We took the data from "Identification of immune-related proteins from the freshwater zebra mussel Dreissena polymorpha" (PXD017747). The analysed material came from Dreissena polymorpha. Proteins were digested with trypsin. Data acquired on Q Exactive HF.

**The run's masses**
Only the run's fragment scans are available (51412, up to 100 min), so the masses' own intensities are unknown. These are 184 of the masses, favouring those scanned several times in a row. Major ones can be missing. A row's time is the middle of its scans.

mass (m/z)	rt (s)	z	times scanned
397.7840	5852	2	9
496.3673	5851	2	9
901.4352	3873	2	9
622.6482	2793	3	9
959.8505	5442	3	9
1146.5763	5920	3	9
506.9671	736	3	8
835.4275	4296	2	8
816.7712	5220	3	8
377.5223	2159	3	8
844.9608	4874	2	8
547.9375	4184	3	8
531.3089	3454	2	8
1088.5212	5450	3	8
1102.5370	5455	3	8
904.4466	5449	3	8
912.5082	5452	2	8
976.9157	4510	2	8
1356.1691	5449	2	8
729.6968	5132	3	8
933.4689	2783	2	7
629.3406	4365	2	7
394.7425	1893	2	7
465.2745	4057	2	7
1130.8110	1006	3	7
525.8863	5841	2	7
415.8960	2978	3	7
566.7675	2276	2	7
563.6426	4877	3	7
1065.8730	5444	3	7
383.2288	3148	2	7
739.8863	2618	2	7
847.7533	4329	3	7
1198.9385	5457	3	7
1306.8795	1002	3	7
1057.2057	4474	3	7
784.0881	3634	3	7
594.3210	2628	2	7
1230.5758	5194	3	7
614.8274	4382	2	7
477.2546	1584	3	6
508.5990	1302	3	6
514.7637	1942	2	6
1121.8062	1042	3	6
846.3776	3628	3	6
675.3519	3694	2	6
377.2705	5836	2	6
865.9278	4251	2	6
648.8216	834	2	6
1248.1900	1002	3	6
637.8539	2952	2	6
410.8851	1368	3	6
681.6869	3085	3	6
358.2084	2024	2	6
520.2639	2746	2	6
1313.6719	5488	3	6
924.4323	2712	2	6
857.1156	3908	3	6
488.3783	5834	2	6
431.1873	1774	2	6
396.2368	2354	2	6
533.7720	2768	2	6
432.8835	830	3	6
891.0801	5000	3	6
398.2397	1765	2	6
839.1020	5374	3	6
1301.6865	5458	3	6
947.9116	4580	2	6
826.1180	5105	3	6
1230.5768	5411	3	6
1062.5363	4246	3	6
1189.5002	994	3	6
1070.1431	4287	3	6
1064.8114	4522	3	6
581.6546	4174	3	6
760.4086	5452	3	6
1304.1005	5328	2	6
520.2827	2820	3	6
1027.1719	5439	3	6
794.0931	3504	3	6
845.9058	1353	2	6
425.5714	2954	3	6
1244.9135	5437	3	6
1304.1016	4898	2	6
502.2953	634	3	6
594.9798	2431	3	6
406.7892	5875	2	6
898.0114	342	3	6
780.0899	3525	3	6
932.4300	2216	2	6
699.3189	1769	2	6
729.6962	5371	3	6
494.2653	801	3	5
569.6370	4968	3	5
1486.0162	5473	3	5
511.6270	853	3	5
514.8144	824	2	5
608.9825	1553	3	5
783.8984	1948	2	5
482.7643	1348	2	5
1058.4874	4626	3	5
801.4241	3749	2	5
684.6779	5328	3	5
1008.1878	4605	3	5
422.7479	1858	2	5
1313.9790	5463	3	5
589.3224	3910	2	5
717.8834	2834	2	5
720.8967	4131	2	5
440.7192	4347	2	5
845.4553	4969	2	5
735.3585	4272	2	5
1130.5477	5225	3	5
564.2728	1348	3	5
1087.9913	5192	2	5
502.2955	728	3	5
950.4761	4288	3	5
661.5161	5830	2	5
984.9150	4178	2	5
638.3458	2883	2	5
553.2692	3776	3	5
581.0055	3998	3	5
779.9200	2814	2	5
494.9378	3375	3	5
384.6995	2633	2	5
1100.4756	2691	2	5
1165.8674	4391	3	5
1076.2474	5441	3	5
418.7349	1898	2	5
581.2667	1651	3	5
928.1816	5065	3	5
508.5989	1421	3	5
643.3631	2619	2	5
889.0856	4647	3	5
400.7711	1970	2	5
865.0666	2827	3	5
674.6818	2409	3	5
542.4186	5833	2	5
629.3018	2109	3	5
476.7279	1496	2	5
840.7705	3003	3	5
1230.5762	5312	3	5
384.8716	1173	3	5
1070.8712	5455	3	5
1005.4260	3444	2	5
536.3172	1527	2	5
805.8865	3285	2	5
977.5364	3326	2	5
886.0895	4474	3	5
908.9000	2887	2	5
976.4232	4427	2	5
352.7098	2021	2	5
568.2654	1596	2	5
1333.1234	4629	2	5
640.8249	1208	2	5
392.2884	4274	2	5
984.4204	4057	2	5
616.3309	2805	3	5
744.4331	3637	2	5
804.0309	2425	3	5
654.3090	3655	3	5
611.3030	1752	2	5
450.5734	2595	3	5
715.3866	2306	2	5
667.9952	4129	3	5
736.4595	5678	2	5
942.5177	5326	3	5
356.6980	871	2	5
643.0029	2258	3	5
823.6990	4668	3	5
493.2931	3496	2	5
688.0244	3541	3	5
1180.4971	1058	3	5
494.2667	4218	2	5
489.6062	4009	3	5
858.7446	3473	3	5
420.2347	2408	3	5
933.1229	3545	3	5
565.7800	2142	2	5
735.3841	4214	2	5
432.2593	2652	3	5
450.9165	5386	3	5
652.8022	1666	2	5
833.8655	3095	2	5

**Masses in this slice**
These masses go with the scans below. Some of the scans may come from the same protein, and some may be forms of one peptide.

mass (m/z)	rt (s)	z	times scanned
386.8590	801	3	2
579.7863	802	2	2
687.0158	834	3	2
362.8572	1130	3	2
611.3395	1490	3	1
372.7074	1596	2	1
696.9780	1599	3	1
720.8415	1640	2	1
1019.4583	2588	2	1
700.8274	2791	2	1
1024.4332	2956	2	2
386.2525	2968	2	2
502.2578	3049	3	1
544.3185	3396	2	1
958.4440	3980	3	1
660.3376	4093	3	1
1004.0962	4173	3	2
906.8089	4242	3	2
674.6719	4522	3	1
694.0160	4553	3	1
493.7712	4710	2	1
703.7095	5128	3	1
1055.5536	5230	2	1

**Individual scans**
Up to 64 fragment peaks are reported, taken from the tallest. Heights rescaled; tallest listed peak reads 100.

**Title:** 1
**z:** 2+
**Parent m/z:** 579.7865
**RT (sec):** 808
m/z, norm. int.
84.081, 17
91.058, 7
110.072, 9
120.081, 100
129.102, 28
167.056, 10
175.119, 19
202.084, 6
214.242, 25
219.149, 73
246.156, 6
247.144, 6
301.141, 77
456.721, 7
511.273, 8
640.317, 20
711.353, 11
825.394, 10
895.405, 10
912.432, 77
Suggested sequence: FVSNAEQHAR
Chance of being right: 99%
From: Uncharacterized protein (DPMN_026087, A0A9D4LSK1)
Ions assigned: 120.081: imm. F, 912.432: y8, 219.149: a2, 640.317: y5, 175.119: y1, 711.353: y6, 895.405: b8-H2O, 825.394: y7, 110.072: imm. H, 511.273: y4, 456.721: y8²⁺, 246.156: y2, 247.144: b2, 202.084: int SN

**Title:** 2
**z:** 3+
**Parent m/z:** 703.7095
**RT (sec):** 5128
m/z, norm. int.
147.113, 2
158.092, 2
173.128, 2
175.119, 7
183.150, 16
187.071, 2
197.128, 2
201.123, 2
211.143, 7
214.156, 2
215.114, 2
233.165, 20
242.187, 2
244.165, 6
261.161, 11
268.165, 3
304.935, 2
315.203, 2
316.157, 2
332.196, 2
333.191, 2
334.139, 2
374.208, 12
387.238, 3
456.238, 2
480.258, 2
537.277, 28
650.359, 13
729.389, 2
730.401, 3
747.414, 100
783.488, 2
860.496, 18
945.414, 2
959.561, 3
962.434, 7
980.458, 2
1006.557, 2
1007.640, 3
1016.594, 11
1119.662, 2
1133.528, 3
Suggested sequence: FIAFDNGGGTLGVLPLGFTGR
Chance of being right: 99%
From: Coronin (DPMN_056136, A0A9D4CR63)
Ions assigned: 747.414: y7, 537.277: y5, 233.165: a2, 860.496: y8, 183.150: int LP-CO, 650.359: y6, 374.208: y7²⁺, 261.161: b2, 1016.594: y10, 211.143: int LP, 962.434: b10-H2O, 175.119: y1, 959.561: y9, 268.165: int PLG, 730.401: y7-NH3, 1133.528: b12-NH3, 332.196: b3, 980.458: b10, 480.258: y4, 333.191: y3, 215.114: y2-NH3, 316.157: y3-NH3, 334.139: int AFD, 158.092: y1-NH3

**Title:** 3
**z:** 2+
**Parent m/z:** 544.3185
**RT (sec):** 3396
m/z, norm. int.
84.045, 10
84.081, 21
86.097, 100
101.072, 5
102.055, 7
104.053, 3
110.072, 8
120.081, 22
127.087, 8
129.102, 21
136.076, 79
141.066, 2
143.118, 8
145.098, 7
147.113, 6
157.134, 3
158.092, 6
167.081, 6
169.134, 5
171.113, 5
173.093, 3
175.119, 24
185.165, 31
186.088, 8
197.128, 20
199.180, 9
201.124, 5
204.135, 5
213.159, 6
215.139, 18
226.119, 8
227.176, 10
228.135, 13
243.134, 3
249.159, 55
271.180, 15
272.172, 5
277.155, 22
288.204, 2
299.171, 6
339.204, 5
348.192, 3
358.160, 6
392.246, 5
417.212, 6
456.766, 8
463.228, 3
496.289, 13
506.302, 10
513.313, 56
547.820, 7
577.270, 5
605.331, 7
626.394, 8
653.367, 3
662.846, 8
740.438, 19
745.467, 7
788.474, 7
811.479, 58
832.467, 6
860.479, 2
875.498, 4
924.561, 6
Suggested sequence: YLANIPQIR
Chance of being right: 99%
From: BAR domain-containing protein (DPMN_078121, A0A9D3YRW2)
Ions assigned: 86.097: imm. L/I, 136.076: imm. Y, 811.479: y7, 513.313: y4, 249.159: a2, 175.119: y1, 277.155: b2, 740.438: y6, 271.180: y2-NH3, 496.289: y4-NH3, 228.135: int NI, 84.045: imm. Q-NH3, 226.119: int PQ, 186.088: int AN, 626.394: y5, 299.171: int LAN, 158.092: y1-NH3, 924.561: y8, 339.204: int IPQ, 101.072: imm. Q, 348.192: b3, 288.204: y2

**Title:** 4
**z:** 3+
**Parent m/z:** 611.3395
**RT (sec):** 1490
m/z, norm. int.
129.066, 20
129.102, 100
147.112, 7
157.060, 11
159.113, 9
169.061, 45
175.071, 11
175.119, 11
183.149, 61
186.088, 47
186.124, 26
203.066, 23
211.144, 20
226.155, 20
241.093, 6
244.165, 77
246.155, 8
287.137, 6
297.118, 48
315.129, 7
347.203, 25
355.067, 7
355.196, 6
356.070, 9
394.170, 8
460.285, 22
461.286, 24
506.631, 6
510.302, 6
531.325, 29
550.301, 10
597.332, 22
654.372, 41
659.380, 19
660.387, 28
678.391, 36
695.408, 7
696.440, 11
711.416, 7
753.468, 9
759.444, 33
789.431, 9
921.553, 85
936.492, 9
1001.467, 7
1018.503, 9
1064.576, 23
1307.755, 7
Suggested sequence: EGQPLGGSGKPAGPGGLKPK
Chance of being right: 90%
From: Microtubule-associated protein RP/EB family member 1 (DPMN_155014, A0A9D4J7I1)
Ions assigned: 129.102: y1-H2O, 921.553: y10, 244.165: y2, 297.118: b3-H2O, 169.061: b2-H2O, 654.372: y15²⁺, 759.444: y17²⁺, 461.286: y10²⁺, 226.155: y2-H2O, 696.440: y7, 753.468: y8, 394.170: b4-H2O, 315.129: b3, 147.112: y1, 1307.755: y15, 287.137: a3, 506.631: y17³⁺
Likely co-fragmented peptide: SDDNEQALTAR, charge 2, m/z 610.28; its peaks: 175.119: y1, 203.066: b2, 246.155: y2, 347.203: y3, 460.285: y4, 531.325: y5, 659.380: y6

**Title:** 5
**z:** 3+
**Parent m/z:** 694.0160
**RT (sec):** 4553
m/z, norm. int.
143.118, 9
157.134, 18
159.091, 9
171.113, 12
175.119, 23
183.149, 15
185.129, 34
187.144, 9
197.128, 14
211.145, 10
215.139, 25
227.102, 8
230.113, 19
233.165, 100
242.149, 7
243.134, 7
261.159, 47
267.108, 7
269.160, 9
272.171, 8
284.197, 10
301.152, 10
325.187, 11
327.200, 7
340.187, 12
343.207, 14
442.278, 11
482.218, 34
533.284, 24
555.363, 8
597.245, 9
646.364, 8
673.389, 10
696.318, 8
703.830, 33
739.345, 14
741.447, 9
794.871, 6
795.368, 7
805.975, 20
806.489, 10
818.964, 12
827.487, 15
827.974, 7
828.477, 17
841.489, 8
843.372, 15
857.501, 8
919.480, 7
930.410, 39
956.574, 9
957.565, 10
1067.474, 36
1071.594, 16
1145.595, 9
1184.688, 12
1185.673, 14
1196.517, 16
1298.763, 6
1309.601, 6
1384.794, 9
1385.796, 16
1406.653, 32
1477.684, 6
Suggested sequence: FIITQAPLEHSFVDFC[Carbamidomethyl]R
Chance of being right: 99%
From: protein-tyrosine-phosphatase (DPMN_066464, A0A9D3YZ09)
Ions assigned: 233.165: a2, 261.159: b2, 930.410: y7, 1067.474: y8, 482.218: y3, 703.830: y11²⁺, 1406.653: y11, 215.139: int IT, 175.119: y1, 230.113: int TQ, 1196.517: y9, 183.149: int PL-CO, 739.345: y12²⁺, 197.128: int IT-H2O, 340.187: int PLE, 211.145: int PL, 301.152: int TQA, 597.245: y4, 187.144: int IT-CO, 696.318: y5, 243.134: int LE, 267.108: int EH, 795.368: y13-NH3²⁺ iso1, 1477.684: y12, 1309.601: y10, 794.871: y13-NH3²⁺

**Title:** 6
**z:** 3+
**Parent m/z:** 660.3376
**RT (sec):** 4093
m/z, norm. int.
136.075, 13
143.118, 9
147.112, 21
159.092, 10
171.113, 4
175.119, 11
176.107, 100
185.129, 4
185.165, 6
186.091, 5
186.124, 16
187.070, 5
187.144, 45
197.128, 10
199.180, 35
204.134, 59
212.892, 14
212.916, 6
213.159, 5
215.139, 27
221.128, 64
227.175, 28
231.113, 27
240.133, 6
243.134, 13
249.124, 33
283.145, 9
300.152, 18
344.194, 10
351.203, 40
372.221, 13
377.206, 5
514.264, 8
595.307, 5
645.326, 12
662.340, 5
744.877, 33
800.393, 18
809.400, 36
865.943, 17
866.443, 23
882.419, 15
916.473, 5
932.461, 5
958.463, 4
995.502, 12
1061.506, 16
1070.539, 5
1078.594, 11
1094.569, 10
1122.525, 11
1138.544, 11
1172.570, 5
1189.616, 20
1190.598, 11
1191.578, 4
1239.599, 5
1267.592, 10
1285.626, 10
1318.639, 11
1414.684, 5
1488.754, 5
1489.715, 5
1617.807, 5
Suggested sequence: FTIEGLEKERDFYFGK
Chance of being right: 99%
From: Microtubule-associated protein RP/EB family member 1 (DPMN_155014, A0A9D4J7I1)
Ions assigned: 176.107: y3²⁺, 221.128: a2, 204.134: y2, 187.144: int TI-CO, 351.203: y3, 809.400: y13²⁺, 249.124: b2, 744.877: y12²⁺, 231.113: b2-H2O, 215.139: int TI, 866.443: y14²⁺ iso1, 147.112: y1, 1189.616: y9, 800.393: y13-H2O²⁺, 865.943: y14²⁺, 186.124: y2-H2O, 1061.506: y8, 136.075: imm. Y, 243.134: int IE, 197.128: int TI-H2O, 344.194: b3-H2O, 143.118: int GL-CO, 514.264: y4, 595.307: y9²⁺, 1617.807: y13, 1488.754: y12, 1414.684: y11-NH3, 916.473: y15²⁺, 1172.570: y9-NH3, 187.070: int EG, 932.461: y7, 171.113: int GL

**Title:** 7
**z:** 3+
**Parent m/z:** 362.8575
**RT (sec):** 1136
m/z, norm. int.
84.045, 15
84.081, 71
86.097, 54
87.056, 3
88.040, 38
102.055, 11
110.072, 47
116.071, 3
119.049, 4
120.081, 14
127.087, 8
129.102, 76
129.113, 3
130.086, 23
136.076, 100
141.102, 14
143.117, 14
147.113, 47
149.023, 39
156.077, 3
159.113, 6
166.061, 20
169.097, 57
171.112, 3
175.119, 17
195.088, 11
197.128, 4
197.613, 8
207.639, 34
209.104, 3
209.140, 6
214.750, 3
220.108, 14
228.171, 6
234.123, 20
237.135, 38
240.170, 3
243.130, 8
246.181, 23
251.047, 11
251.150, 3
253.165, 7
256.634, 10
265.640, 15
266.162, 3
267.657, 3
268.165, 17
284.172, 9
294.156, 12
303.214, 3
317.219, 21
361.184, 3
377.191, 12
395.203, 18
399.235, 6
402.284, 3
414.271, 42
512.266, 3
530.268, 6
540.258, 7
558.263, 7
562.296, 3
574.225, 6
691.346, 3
Suggested sequence: VHGTYDPAVK
Chance of being right: 99%
From: Uncharacterized protein (DPMN_026087, A0A9D4LSK1)
Ions assigned: 136.076: imm. Y, 129.102: y1-H2O, 84.081: imm. K-NH3, 169.097: int PA, 110.072: imm. H, 147.113: y1, 414.271: y4, 88.040: imm. D, 237.135: b2, 207.639: y4²⁺, 130.086: y1-NH3, 246.181: y2, 317.219: y3, 395.203: b4, 268.165: int PAV, 141.102: int PA-CO, 143.117: int AV-CO, 377.191: b4-H2O, 294.156: b3, 195.088: int HG, 540.258: b5-H2O, 558.263: b5, 209.140: a2, 159.113: y3²⁺, 228.171: y2-H2O, 171.112: int AV, 266.162: a3

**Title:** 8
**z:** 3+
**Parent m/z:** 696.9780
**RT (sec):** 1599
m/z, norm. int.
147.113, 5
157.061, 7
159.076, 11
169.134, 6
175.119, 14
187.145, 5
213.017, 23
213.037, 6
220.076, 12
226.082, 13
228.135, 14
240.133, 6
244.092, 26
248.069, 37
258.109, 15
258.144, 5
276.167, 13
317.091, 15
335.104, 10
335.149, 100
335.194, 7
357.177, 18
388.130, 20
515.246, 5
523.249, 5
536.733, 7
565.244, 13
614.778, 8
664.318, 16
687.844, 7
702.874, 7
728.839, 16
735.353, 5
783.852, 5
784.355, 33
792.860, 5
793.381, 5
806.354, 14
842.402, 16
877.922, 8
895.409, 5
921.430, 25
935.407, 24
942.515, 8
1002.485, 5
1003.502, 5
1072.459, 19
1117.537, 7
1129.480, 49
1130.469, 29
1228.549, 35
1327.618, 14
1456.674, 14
Suggested sequence: SC[Carbamidomethyl]SAVQEVVGHENNKDC[Carbamidomethyl]R
Chance of being right: 99%
From: Coronin (DPMN_056136, A0A9D4CR63)
Ions assigned: 335.149: y2, 1129.480: y9, 248.069: b2, 1228.549: y10, 784.355: y13-NH3²⁺, 244.092: int EN, 921.430: y16²⁺, 935.407: y7, 388.130: b4-H2O, 1072.459: y8, 357.177: int VQE, 842.402: y14²⁺, 664.318: y11²⁺, 728.839: y12²⁺, 317.091: b3-H2O, 258.109: int QE, 806.354: y6, 1456.674: y12, 175.119: y1, 228.135: int VQ, 1327.618: y11, 565.244: y9²⁺, 226.082: int EN-H2O, 220.076: a2, 159.076: int SA, 335.104: b3, 877.922: y15²⁺, 614.778: y10²⁺, 536.733: y8²⁺, 240.133: int SAV-H2O, 792.860: y13²⁺, 258.144: int SAV, 783.852: y13-H2O²⁺

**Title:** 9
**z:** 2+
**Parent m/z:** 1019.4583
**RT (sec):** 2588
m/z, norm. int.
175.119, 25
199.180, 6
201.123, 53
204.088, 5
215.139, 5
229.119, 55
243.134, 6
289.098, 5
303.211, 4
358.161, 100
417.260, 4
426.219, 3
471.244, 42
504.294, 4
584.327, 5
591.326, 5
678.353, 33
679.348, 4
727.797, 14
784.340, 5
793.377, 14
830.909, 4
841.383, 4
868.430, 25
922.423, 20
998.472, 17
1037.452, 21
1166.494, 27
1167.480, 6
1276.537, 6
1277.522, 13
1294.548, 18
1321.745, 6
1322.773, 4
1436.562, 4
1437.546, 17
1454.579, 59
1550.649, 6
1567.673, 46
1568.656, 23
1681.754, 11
Suggested sequence: DIEIIC[Carbamidomethyl]QEDEDSSSNKR
Chance of being right: 99%
From: Microtubule-associated protein RP/EB family member 1 (DPMN_155014, A0A9D4J7I1)
Ions assigned: 358.161: b3, 1454.579: y12, 229.119: b2, 201.123: a2, 1567.673: y13, 471.244: b4, 678.353: y6, 1166.494: y10, 175.119: y1, 1037.452: y9, 922.423: y8, 1294.548: y11, 1437.546: y12-NH3, 793.377: y7, 727.797: y12²⁺, 1277.522: y11-NH3, 1550.649: y13-NH3, 243.134: int IE, 1276.537: y11-H2O, 784.340: y13²⁺, 591.326: y5, 215.139: int IE-CO, 584.327: b5, 289.098: int C[Carbamidomethyl]Q, 417.260: y3, 1436.562: y12-H2O, 303.211: y2, 504.294: y4

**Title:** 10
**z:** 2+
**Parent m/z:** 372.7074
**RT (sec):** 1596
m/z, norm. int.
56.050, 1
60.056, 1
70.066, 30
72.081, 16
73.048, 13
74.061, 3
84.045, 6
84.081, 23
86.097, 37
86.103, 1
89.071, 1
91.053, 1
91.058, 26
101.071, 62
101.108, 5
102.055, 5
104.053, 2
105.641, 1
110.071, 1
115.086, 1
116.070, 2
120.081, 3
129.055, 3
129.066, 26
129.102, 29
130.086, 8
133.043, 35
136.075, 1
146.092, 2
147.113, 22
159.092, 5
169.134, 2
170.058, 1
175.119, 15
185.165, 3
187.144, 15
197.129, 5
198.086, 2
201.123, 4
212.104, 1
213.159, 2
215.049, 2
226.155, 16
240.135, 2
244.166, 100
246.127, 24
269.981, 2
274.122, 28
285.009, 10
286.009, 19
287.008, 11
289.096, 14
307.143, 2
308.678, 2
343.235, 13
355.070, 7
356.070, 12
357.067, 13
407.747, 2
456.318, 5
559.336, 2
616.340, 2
Suggested sequence: GAC[Carbamidomethyl]LVPK
Chance of being right: 99%
From: Coronin (DPMN_056136, A0A9D4CR63)
Ions assigned: 244.166: y2, 101.071: a2, 86.097: imm. L/I, 133.043: imm. C(cam), 70.066: imm. P, 129.102: y1-H2O, 274.122: int C[Carbamidomethyl]L, 129.066: b2, 246.127: int C[Carbamidomethyl]L-CO, 84.081: imm. K-NH3, 147.113: y1, 226.155: y2-H2O, 72.081: imm. V, 289.096: b3, 343.235: y3, 130.086: y1-NH3, 197.129: int VP, 101.108: imm. K, 456.318: y4, 185.165: int LV-CO, 169.134: int VP-CO, 308.678: y5²⁺, 213.159: int LV

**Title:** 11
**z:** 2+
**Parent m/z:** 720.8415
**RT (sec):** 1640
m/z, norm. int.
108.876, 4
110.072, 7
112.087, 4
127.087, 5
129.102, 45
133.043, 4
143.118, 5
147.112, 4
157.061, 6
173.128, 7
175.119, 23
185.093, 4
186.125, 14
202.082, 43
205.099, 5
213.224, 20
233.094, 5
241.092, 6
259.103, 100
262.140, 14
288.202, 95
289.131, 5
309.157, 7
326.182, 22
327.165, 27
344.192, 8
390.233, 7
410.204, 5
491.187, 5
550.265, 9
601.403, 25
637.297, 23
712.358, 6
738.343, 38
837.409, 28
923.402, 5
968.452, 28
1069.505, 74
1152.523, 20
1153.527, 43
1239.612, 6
Suggested sequence: SNGITMVTSC[Carbamidomethyl]KDK
Chance of being right: 99%
From: Coronin (DPMN_056136, A0A9D4CR63)
Ions assigned: 259.103: b3, 1069.505: y9, 129.102: y1-H2O, 202.082: b2, 738.343: y6, 837.409: y7, 968.452: y8, 637.297: y5, 262.140: y2, 550.265: y4, 390.233: y3, 1239.612: y11, 241.092: b3-H2O, 205.099: int TM-CO, 410.204: y7-H2O²⁺, 233.094: int TM, 289.131: int C[Carbamidomethyl]K, 147.112: y1, 133.043: imm. C(cam)

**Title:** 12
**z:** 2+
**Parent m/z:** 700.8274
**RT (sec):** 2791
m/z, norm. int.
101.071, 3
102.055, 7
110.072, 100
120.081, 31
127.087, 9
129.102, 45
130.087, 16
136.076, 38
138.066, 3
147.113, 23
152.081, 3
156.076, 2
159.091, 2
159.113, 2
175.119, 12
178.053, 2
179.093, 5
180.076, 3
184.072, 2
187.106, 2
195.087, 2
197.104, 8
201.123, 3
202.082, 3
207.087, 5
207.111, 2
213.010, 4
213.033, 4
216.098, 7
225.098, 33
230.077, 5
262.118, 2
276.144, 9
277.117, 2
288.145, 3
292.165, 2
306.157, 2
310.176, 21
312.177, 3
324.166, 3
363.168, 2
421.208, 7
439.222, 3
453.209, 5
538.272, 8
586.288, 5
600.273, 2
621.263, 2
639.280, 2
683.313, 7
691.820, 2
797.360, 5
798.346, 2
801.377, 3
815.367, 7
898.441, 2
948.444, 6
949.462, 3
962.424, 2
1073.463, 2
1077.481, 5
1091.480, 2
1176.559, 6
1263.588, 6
Suggested sequence: HSVEFTNFEYK
Chance of being right: 99%
From: Uncharacterized protein (DPMN_150834, A0A9D4J6Q1)
Ions assigned: 110.072: imm. H, 129.102: y1-H2O, 136.076: imm. Y, 225.098: b2, 120.081: imm. F, 147.113: y1, 310.176: y2, 130.087: y1-NH3, 197.104: a2, 102.055: imm. E, 815.367: b7, 683.313: b6-H2O, 216.098: int TN, 421.208: y3-H2O, 1176.559: y9, 948.444: y7, 1263.588: y10, 453.209: b4, 797.360: b7-H2O, 207.087: b2-H2O, 586.288: y4, 1077.481: y8, 324.166: b3, 801.377: y6, 439.222: y3, 363.168: int FTN, 798.346: b7-NH3, 292.165: y2-H2O, 1091.480: b9, 1073.463: b9-H2O, 262.118: int NF, 600.273: b5, 159.113: int SV-CO, 277.117: int EF, 306.157: b3-H2O, 691.820: precursor-H2O²⁺, 187.106: int SV

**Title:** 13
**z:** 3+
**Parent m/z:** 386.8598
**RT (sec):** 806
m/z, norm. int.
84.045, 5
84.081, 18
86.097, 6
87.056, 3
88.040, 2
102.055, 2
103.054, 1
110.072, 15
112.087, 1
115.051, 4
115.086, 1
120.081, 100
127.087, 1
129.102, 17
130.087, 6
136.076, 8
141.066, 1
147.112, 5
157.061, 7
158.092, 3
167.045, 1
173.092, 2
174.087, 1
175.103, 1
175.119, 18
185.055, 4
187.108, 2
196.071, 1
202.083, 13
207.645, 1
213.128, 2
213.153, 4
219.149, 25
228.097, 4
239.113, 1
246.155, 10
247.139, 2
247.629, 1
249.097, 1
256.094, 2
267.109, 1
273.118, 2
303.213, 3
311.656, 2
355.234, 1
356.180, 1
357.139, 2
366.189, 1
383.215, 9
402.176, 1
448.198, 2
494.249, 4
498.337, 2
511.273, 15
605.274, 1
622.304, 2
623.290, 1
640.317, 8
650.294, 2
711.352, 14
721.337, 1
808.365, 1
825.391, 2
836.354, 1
Same neutral mass as scan 1, at another charge and at about the same time. The peaks in common include scan 1's y1, y2, y4, y5, y6 and y7.
Suggested sequence: FVSNAEQHAR
Chance of being right: 99%
From: Uncharacterized protein (DPMN_026087, A0A9D4LSK1)
Ions assigned: 120.081: imm. F, 219.149: a2, 175.119: y1, 110.072: imm. H, 511.273: y4, 711.352: y6, 202.083: int SN, 246.155: y2, 383.215: y3, 640.317: y5, 84.045: imm. E-H2O, 494.249: y4-NH3, 158.092: y1-NH3, 87.056: imm. N, 311.656: y5-H2O²⁺, 102.055: imm. E, 273.118: int SNA, 825.391: y7, 622.304: y5-H2O, 187.108: int VS, 174.087: int SN-CO, 623.290: y5-NH3, 808.365: y7-NH3, 356.180: y6²⁺, 112.087: imm. R-NH3, 366.189: y3-NH3, 247.629: y4-NH3²⁺

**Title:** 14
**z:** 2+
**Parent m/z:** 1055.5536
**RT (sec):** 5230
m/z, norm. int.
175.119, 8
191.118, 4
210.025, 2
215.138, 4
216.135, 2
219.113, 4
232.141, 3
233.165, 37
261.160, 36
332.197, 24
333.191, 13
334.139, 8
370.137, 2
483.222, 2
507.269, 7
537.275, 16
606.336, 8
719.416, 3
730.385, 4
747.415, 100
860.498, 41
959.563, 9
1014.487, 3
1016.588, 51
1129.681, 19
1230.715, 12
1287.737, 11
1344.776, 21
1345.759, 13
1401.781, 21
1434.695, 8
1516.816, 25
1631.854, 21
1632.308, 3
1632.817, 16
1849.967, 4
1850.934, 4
Against scan 2, this peptide measures about 0.99 Da heavier. Recurring here: that scan's b3, y1, y3, y5, y7, y8, y9 and y10.
Suggested sequence: FIAFDN[Deamidated]GGGTLGVLPLGFTGR
Chance of being right: 99%
From: Coronin (DPMN_056136, A0A9D4CR63)
Ions assigned: 747.415: y7, 1016.588: y10, 860.498: y8, 233.165: a2, 261.160: b2, 1516.816: y16, 332.197: b3, 1631.854: y17, 1401.781: y15, 1344.776: y14, 1129.681: y11, 537.275: y5, 333.191: y3, 1230.715: y12, 1287.737: y13, 959.563: y9, 175.119: y1, 334.139: int AFD, 215.138: int TL, 219.113: int AF, 730.385: y7-NH3, 191.118: int AF-CO, 1849.967: y19, 232.141: y2

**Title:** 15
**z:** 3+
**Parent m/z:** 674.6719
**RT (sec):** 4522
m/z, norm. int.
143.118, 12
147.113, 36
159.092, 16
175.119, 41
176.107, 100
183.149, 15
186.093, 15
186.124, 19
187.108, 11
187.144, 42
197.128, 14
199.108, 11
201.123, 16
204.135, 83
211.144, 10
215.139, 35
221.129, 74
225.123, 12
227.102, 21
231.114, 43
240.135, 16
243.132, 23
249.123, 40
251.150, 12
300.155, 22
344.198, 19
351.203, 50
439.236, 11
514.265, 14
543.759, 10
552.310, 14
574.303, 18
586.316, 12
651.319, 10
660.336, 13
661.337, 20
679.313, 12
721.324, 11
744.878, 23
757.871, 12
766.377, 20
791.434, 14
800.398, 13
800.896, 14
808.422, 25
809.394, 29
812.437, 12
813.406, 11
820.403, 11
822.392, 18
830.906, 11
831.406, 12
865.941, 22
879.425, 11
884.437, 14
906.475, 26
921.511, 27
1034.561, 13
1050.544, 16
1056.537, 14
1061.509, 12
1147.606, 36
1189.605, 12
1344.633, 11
Suggested sequence: no confident match

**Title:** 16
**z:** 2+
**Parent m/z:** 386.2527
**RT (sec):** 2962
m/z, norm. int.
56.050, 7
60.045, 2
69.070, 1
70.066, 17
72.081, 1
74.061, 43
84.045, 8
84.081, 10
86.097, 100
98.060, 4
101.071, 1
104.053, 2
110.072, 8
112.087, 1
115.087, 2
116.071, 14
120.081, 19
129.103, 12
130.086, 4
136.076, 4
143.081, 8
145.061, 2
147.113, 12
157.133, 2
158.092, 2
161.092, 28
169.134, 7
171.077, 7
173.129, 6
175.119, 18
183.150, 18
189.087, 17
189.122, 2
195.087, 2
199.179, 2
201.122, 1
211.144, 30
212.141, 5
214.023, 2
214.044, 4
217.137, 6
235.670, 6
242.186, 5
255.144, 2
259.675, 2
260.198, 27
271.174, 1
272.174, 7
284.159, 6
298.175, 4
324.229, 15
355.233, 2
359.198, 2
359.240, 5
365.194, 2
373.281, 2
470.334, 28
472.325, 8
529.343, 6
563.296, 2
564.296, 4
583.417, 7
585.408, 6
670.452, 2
Suggested sequence: TSLPILK
Chance of being right: 95%
From: Coronin (DPMN_056136, A0A9D4CR63)
Ions assigned: 86.097: imm. L/I, 74.061: a1, 211.144: int LP, 161.092: a2, 470.334: y4, 260.198: y2, 183.150: int LP-CO, 70.066: imm. P, 189.087: b2, 324.229: int LPI, 129.103: y1-H2O, 147.113: y1, 84.081: imm. K-NH3, 583.417: y5, 171.077: b2-H2O, 173.129: int SL-CO, 284.159: b3-H2O, 235.670: y4²⁺, 242.186: y2-H2O, 130.086: y1-NH3, 298.175: int SLP, 373.281: y3, 60.045: imm. S, 670.452: y6, 201.122: int SL

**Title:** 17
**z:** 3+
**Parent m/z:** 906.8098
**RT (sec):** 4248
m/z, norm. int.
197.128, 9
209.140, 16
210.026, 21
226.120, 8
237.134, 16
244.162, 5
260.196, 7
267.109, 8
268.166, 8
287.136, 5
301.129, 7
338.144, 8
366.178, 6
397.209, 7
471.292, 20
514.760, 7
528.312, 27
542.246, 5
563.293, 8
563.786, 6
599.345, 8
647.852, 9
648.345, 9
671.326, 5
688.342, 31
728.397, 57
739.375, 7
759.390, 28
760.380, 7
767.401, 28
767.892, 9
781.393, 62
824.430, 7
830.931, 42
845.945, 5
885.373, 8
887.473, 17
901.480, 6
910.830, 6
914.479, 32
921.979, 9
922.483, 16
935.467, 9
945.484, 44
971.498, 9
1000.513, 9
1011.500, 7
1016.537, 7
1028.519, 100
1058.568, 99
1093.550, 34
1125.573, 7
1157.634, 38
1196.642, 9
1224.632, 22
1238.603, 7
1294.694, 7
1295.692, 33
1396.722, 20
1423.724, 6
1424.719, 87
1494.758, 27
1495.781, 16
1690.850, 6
Suggested sequence: RVETLEWNPVAEHVISVAC[Carbamidomethyl]GPNIK
Chance of being right: 99%
From: Coronin (DPMN_056136, A0A9D4CR63)
Ions assigned: 1028.519: b8, 1058.568: y10, 1424.719: b12, 781.393: b13²⁺, 728.397: b6, 945.484: y9, 830.931: b14²⁺, 1157.634: y11, 1295.692: b11, 914.479: b7, 688.342: y6, 759.390: y7, 1494.758: y14, 528.312: y5, 1224.632: b10, 1396.722: a12, 471.292: y4, 887.473: b15²⁺, 922.483: b16-NH3²⁺, 237.134: int HV, 209.140: int HV-CO, 648.345: b11²⁺, 647.852: y12²⁺, 1196.642: a10, 197.128: int PV, 921.979: b16-H2O²⁺, 971.498: b17-H2O²⁺, 563.293: b9²⁺, 267.109: int EH, 338.144: int AEH, 268.166: int PVA, 599.345: b5, 739.375: y14-NH3²⁺, 1125.573: b9, 397.209: int PVAE, 1011.500: b8-NH3, 301.129: int WN, 1294.694: y12, 514.760: b8²⁺, 260.196: y2, 1423.724: y13, 366.178: int EHV, 671.326: y6-NH3, 845.945: y16²⁺

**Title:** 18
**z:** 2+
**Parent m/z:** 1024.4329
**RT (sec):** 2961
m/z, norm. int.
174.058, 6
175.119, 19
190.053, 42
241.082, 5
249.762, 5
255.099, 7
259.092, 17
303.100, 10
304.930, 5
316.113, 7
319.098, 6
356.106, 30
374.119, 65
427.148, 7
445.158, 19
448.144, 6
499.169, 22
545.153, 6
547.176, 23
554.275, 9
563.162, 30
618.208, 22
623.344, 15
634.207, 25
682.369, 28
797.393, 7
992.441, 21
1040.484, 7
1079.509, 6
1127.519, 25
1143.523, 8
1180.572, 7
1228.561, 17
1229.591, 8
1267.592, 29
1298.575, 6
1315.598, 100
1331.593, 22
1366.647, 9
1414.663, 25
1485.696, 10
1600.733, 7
Suggested sequence: [Acetyl]-M[Oxidation]EEDAVSTSNEDKTMFR
Chance of being right: 99%
From: LIM zinc-binding domain-containing protein (DPMN_012012, A0A9D4N4R2)
Ions assigned: 1315.598: y11, 374.119: int EED, 190.053: b1, 563.162: b4, 682.369: y5, 1414.663: y12, 1127.519: y9, 634.207: b5, 499.169: b4-CH4SO, 992.441: precursor-CH4SO²⁺, 445.158: int EEDA, 175.119: y1, 259.092: int EE, 1228.561: y10, 1485.696: y13, 554.275: y4, 797.393: y6, 1040.484: y8, 316.113: int EDA, 1600.733: y14, 255.099: b2-CH4SO, 319.098: b2, 545.153: b4-H2O, 1298.575: y11-NH3, 448.144: b3, 241.082: int EE-H2O

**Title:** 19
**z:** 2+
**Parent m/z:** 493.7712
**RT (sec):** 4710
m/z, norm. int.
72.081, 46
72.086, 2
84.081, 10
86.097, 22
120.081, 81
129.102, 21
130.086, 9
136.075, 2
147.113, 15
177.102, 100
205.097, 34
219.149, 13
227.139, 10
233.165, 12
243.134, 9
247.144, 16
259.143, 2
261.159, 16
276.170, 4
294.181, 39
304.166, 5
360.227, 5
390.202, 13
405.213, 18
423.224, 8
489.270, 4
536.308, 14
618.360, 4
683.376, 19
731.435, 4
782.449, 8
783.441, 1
Suggested sequence: GFVFLEFK
Chance of being right: 99%
From: RRM domain-containing protein (DPMN_181080, A0A9D4DDS2)
Ions assigned: 177.102: a2, 120.081: imm. F, 72.081: imm. V, 294.181: y2, 205.097: b2, 86.097: imm. L/I, 129.102: y1-H2O, 683.376: y5, 405.213: y3-H2O, 261.159: int FL, 247.144: int FV, 147.113: y1, 536.308: y4, 219.149: int FV-CO, 390.202: int FLE, 233.165: int FL-CO, 84.081: imm. K-NH3, 130.086: y1-NH3, 243.134: int LE, 782.449: y6, 423.224: y3, 360.227: int VFL, 304.166: b3, 276.170: a3, 489.270: int VFLE

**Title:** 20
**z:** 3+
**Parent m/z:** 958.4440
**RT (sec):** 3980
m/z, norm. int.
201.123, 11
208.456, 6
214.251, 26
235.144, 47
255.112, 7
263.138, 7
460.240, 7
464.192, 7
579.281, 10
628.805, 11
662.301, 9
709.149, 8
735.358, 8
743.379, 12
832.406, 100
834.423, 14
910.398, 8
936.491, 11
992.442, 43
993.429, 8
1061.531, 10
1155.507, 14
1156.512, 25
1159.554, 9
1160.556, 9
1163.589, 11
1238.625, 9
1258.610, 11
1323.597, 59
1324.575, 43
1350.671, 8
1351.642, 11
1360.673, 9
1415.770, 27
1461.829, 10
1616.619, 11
Suggested sequence: VYEGNMLKVEWAEPAYC[Carbamidomethyl]PSAEETAK as its M+1 isotope
Chance of being right: 90%
From: RRM domain-containing protein (DPMN_181080, A0A9D4DDS2)
Ions assigned: 832.406: y8, 1323.597: y12, 235.144: a2, 992.442: y9, 1156.512: y10 iso1, 1155.507: y10, 1163.589: b10, 201.123: y2-NH3, 662.301: y12²⁺, 735.358: y7, 263.138: b2

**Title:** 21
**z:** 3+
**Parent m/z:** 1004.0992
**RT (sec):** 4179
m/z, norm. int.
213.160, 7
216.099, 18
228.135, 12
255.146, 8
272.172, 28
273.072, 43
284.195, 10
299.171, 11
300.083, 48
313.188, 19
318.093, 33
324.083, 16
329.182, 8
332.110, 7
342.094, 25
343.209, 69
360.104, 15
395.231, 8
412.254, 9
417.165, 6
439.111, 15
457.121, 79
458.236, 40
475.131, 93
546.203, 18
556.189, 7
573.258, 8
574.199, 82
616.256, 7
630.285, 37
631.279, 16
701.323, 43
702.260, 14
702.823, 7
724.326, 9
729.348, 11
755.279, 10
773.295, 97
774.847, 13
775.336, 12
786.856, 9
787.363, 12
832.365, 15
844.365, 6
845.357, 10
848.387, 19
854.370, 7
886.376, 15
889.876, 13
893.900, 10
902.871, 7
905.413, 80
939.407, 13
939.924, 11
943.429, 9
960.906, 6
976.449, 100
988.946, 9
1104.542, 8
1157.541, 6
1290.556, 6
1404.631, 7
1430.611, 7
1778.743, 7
Suggested sequence: no peptide assigned

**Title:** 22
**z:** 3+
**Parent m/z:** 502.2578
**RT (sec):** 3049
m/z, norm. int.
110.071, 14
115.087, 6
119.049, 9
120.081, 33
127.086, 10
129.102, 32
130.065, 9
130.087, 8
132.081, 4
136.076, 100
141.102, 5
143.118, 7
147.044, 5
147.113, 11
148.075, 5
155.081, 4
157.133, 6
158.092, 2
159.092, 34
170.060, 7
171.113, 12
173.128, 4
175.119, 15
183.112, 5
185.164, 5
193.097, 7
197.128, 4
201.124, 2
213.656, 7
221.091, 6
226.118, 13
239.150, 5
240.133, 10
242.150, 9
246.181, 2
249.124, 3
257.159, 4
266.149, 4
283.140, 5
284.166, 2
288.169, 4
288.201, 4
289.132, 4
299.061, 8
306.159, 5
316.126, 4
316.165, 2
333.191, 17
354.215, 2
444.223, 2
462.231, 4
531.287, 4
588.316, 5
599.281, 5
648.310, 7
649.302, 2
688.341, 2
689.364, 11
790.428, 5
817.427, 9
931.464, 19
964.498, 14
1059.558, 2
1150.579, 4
Suggested sequence: YGPQKPSVWEWK
Chance of being right: 99%
From: Uncharacterized protein (DPMN_026087, A0A9D4LSK1)
Ions assigned: 136.076: imm. Y, 159.092: imm. W, 129.102: y1-H2O, 931.464: y7, 333.191: y2, 147.113: y1, 130.087: y1-NH3, 193.097: a2, 648.310: y4, 221.091: b2, 599.281: int PSVWE, 283.140: int GPQ, 462.231: y3, 444.223: y3-H2O, 354.215: int PQK, 1059.558: y8, 316.165: y2-NH3

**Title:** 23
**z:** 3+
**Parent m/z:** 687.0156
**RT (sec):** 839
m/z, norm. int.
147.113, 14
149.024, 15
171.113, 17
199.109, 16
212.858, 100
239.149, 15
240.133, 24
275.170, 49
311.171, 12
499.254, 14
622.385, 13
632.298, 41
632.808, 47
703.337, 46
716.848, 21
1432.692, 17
Suggested sequence: TPTAQKPAPVNNHAGGAGDGAK
Chance of being right: 90%
From: Microtubule-associated protein RP/EB family member 1 (DPMN_155014, A0A9D4J7I1)
Ions assigned: 275.170: y3, 632.808: y14²⁺, 703.337: y9, 632.298: y8, 716.848: y16²⁺, 1432.692: y16, 171.113: a2, 199.109: b2, 499.254: b5, 147.113: y1, 311.171: int PVN

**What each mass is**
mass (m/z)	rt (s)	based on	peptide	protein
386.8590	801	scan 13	FVSNAEQHAR	Uncharacterized protein (A0A9D4LSK1)
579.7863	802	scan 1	FVSNAEQHAR	Uncharacterized protein (A0A9D4LSK1)
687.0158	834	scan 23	TPTAQKPAPVNNHAGGAGDGAK	Microtubule-associated protein RP/EB family member 1 (A0A9D4J7I1)
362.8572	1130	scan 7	VHGTYDPAVK	Uncharacterized protein (A0A9D4LSK1)
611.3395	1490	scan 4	EGQPLGGSGKPAGPGGLKPK	Microtubule-associated protein RP/EB family member 1 (A0A9D4J7I1)
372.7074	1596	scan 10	GAC[Carbamidomethyl]LVPK	Coronin (A0A9D4CR63)
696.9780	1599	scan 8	SC[Carbamidomethyl]SAVQEVVGHENNKDC[Carbamidomethyl]R	Coronin (A0A9D4CR63)
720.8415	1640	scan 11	SNGITMVTSC[Carbamidomethyl]KDK	Coronin (A0A9D4CR63)
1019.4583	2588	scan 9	DIEIIC[Carbamidomethyl]QEDEDSSSNKR	Microtubule-associated protein RP/EB family member 1 (A0A9D4J7I1)
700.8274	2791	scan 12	HSVEFTNFEYK	Uncharacterized protein (A0A9D4J6Q1)
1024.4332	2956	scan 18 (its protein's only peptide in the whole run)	[Acetyl]-M[Oxidation]EEDAVSTSNEDKTMFR	LIM zinc-binding domain-containing protein (A0A9D4N4R2) (rests on one peptide)
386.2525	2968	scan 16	TSLPILK	Coronin (A0A9D4CR63)
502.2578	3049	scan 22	YGPQKPSVWEWK	Uncharacterized protein (A0A9D4LSK1)
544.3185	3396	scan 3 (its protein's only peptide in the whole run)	YLANIPQIR	BAR domain-containing protein (A0A9D3YRW2) (rests on one peptide)
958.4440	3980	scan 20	VYEGNMLKVEWAEPAYC[Carbamidomethyl]PSAEETAK as its M+1 isotope	RRM domain-containing protein (A0A9D4DDS2)
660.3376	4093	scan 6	FTIEGLEKERDFYFGK	Microtubule-associated protein RP/EB family member 1 (A0A9D4J7I1)
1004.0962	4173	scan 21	unknown	-
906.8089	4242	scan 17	RVETLEWNPVAEHVISVAC[Carbamidomethyl]GPNIK	Coronin (A0A9D4CR63)
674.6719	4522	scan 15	unknown	-
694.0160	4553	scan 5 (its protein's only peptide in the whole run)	FIITQAPLEHSFVDFC[Carbamidomethyl]R	protein-tyrosine-phosphatase (A0A9D3YZ09) (rests on one peptide)
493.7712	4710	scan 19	GFVFLEFK	RRM domain-containing protein (A0A9D4DDS2)
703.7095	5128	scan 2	FIAFDNGGGTLGVLPLGFTGR	Coronin (A0A9D4CR63)
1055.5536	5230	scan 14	FIAFDN[Deamidated]GGGTLGVLPLGFTGR	Coronin (A0A9D4CR63)

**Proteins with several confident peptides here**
- Scans 1, 7, 13 and 22: 3 peptides of Uncharacterized protein (DPMN_026087, A0A9D4LSK1). These scans cover residues 10-19 and 41-62 of its 142 residues.
- Scans 2, 8, 10, 11, 14, 16 and 17: 6 peptides of Coronin (DPMN_056136, A0A9D4CR63). These scans cover residues 46-66, 69-75, 133-156, 184-196, 205-222 and 318-324 of its 429 residues.
- Scans 4, 6, 9 and 23: 4 peptides of Microtubule-associated protein RP/EB family member 1 (DPMN_155014, A0A9D4J7I1). These scans cover residues 131-150, 187-208, 221-236 and 239-255 of its 282 residues.
- Scans 19 and 20: 2 peptides of RRM domain-containing protein (DPMN_181080, A0A9D4DDS2). These scans cover residues 320-327 and 346-370 of its 484 residues.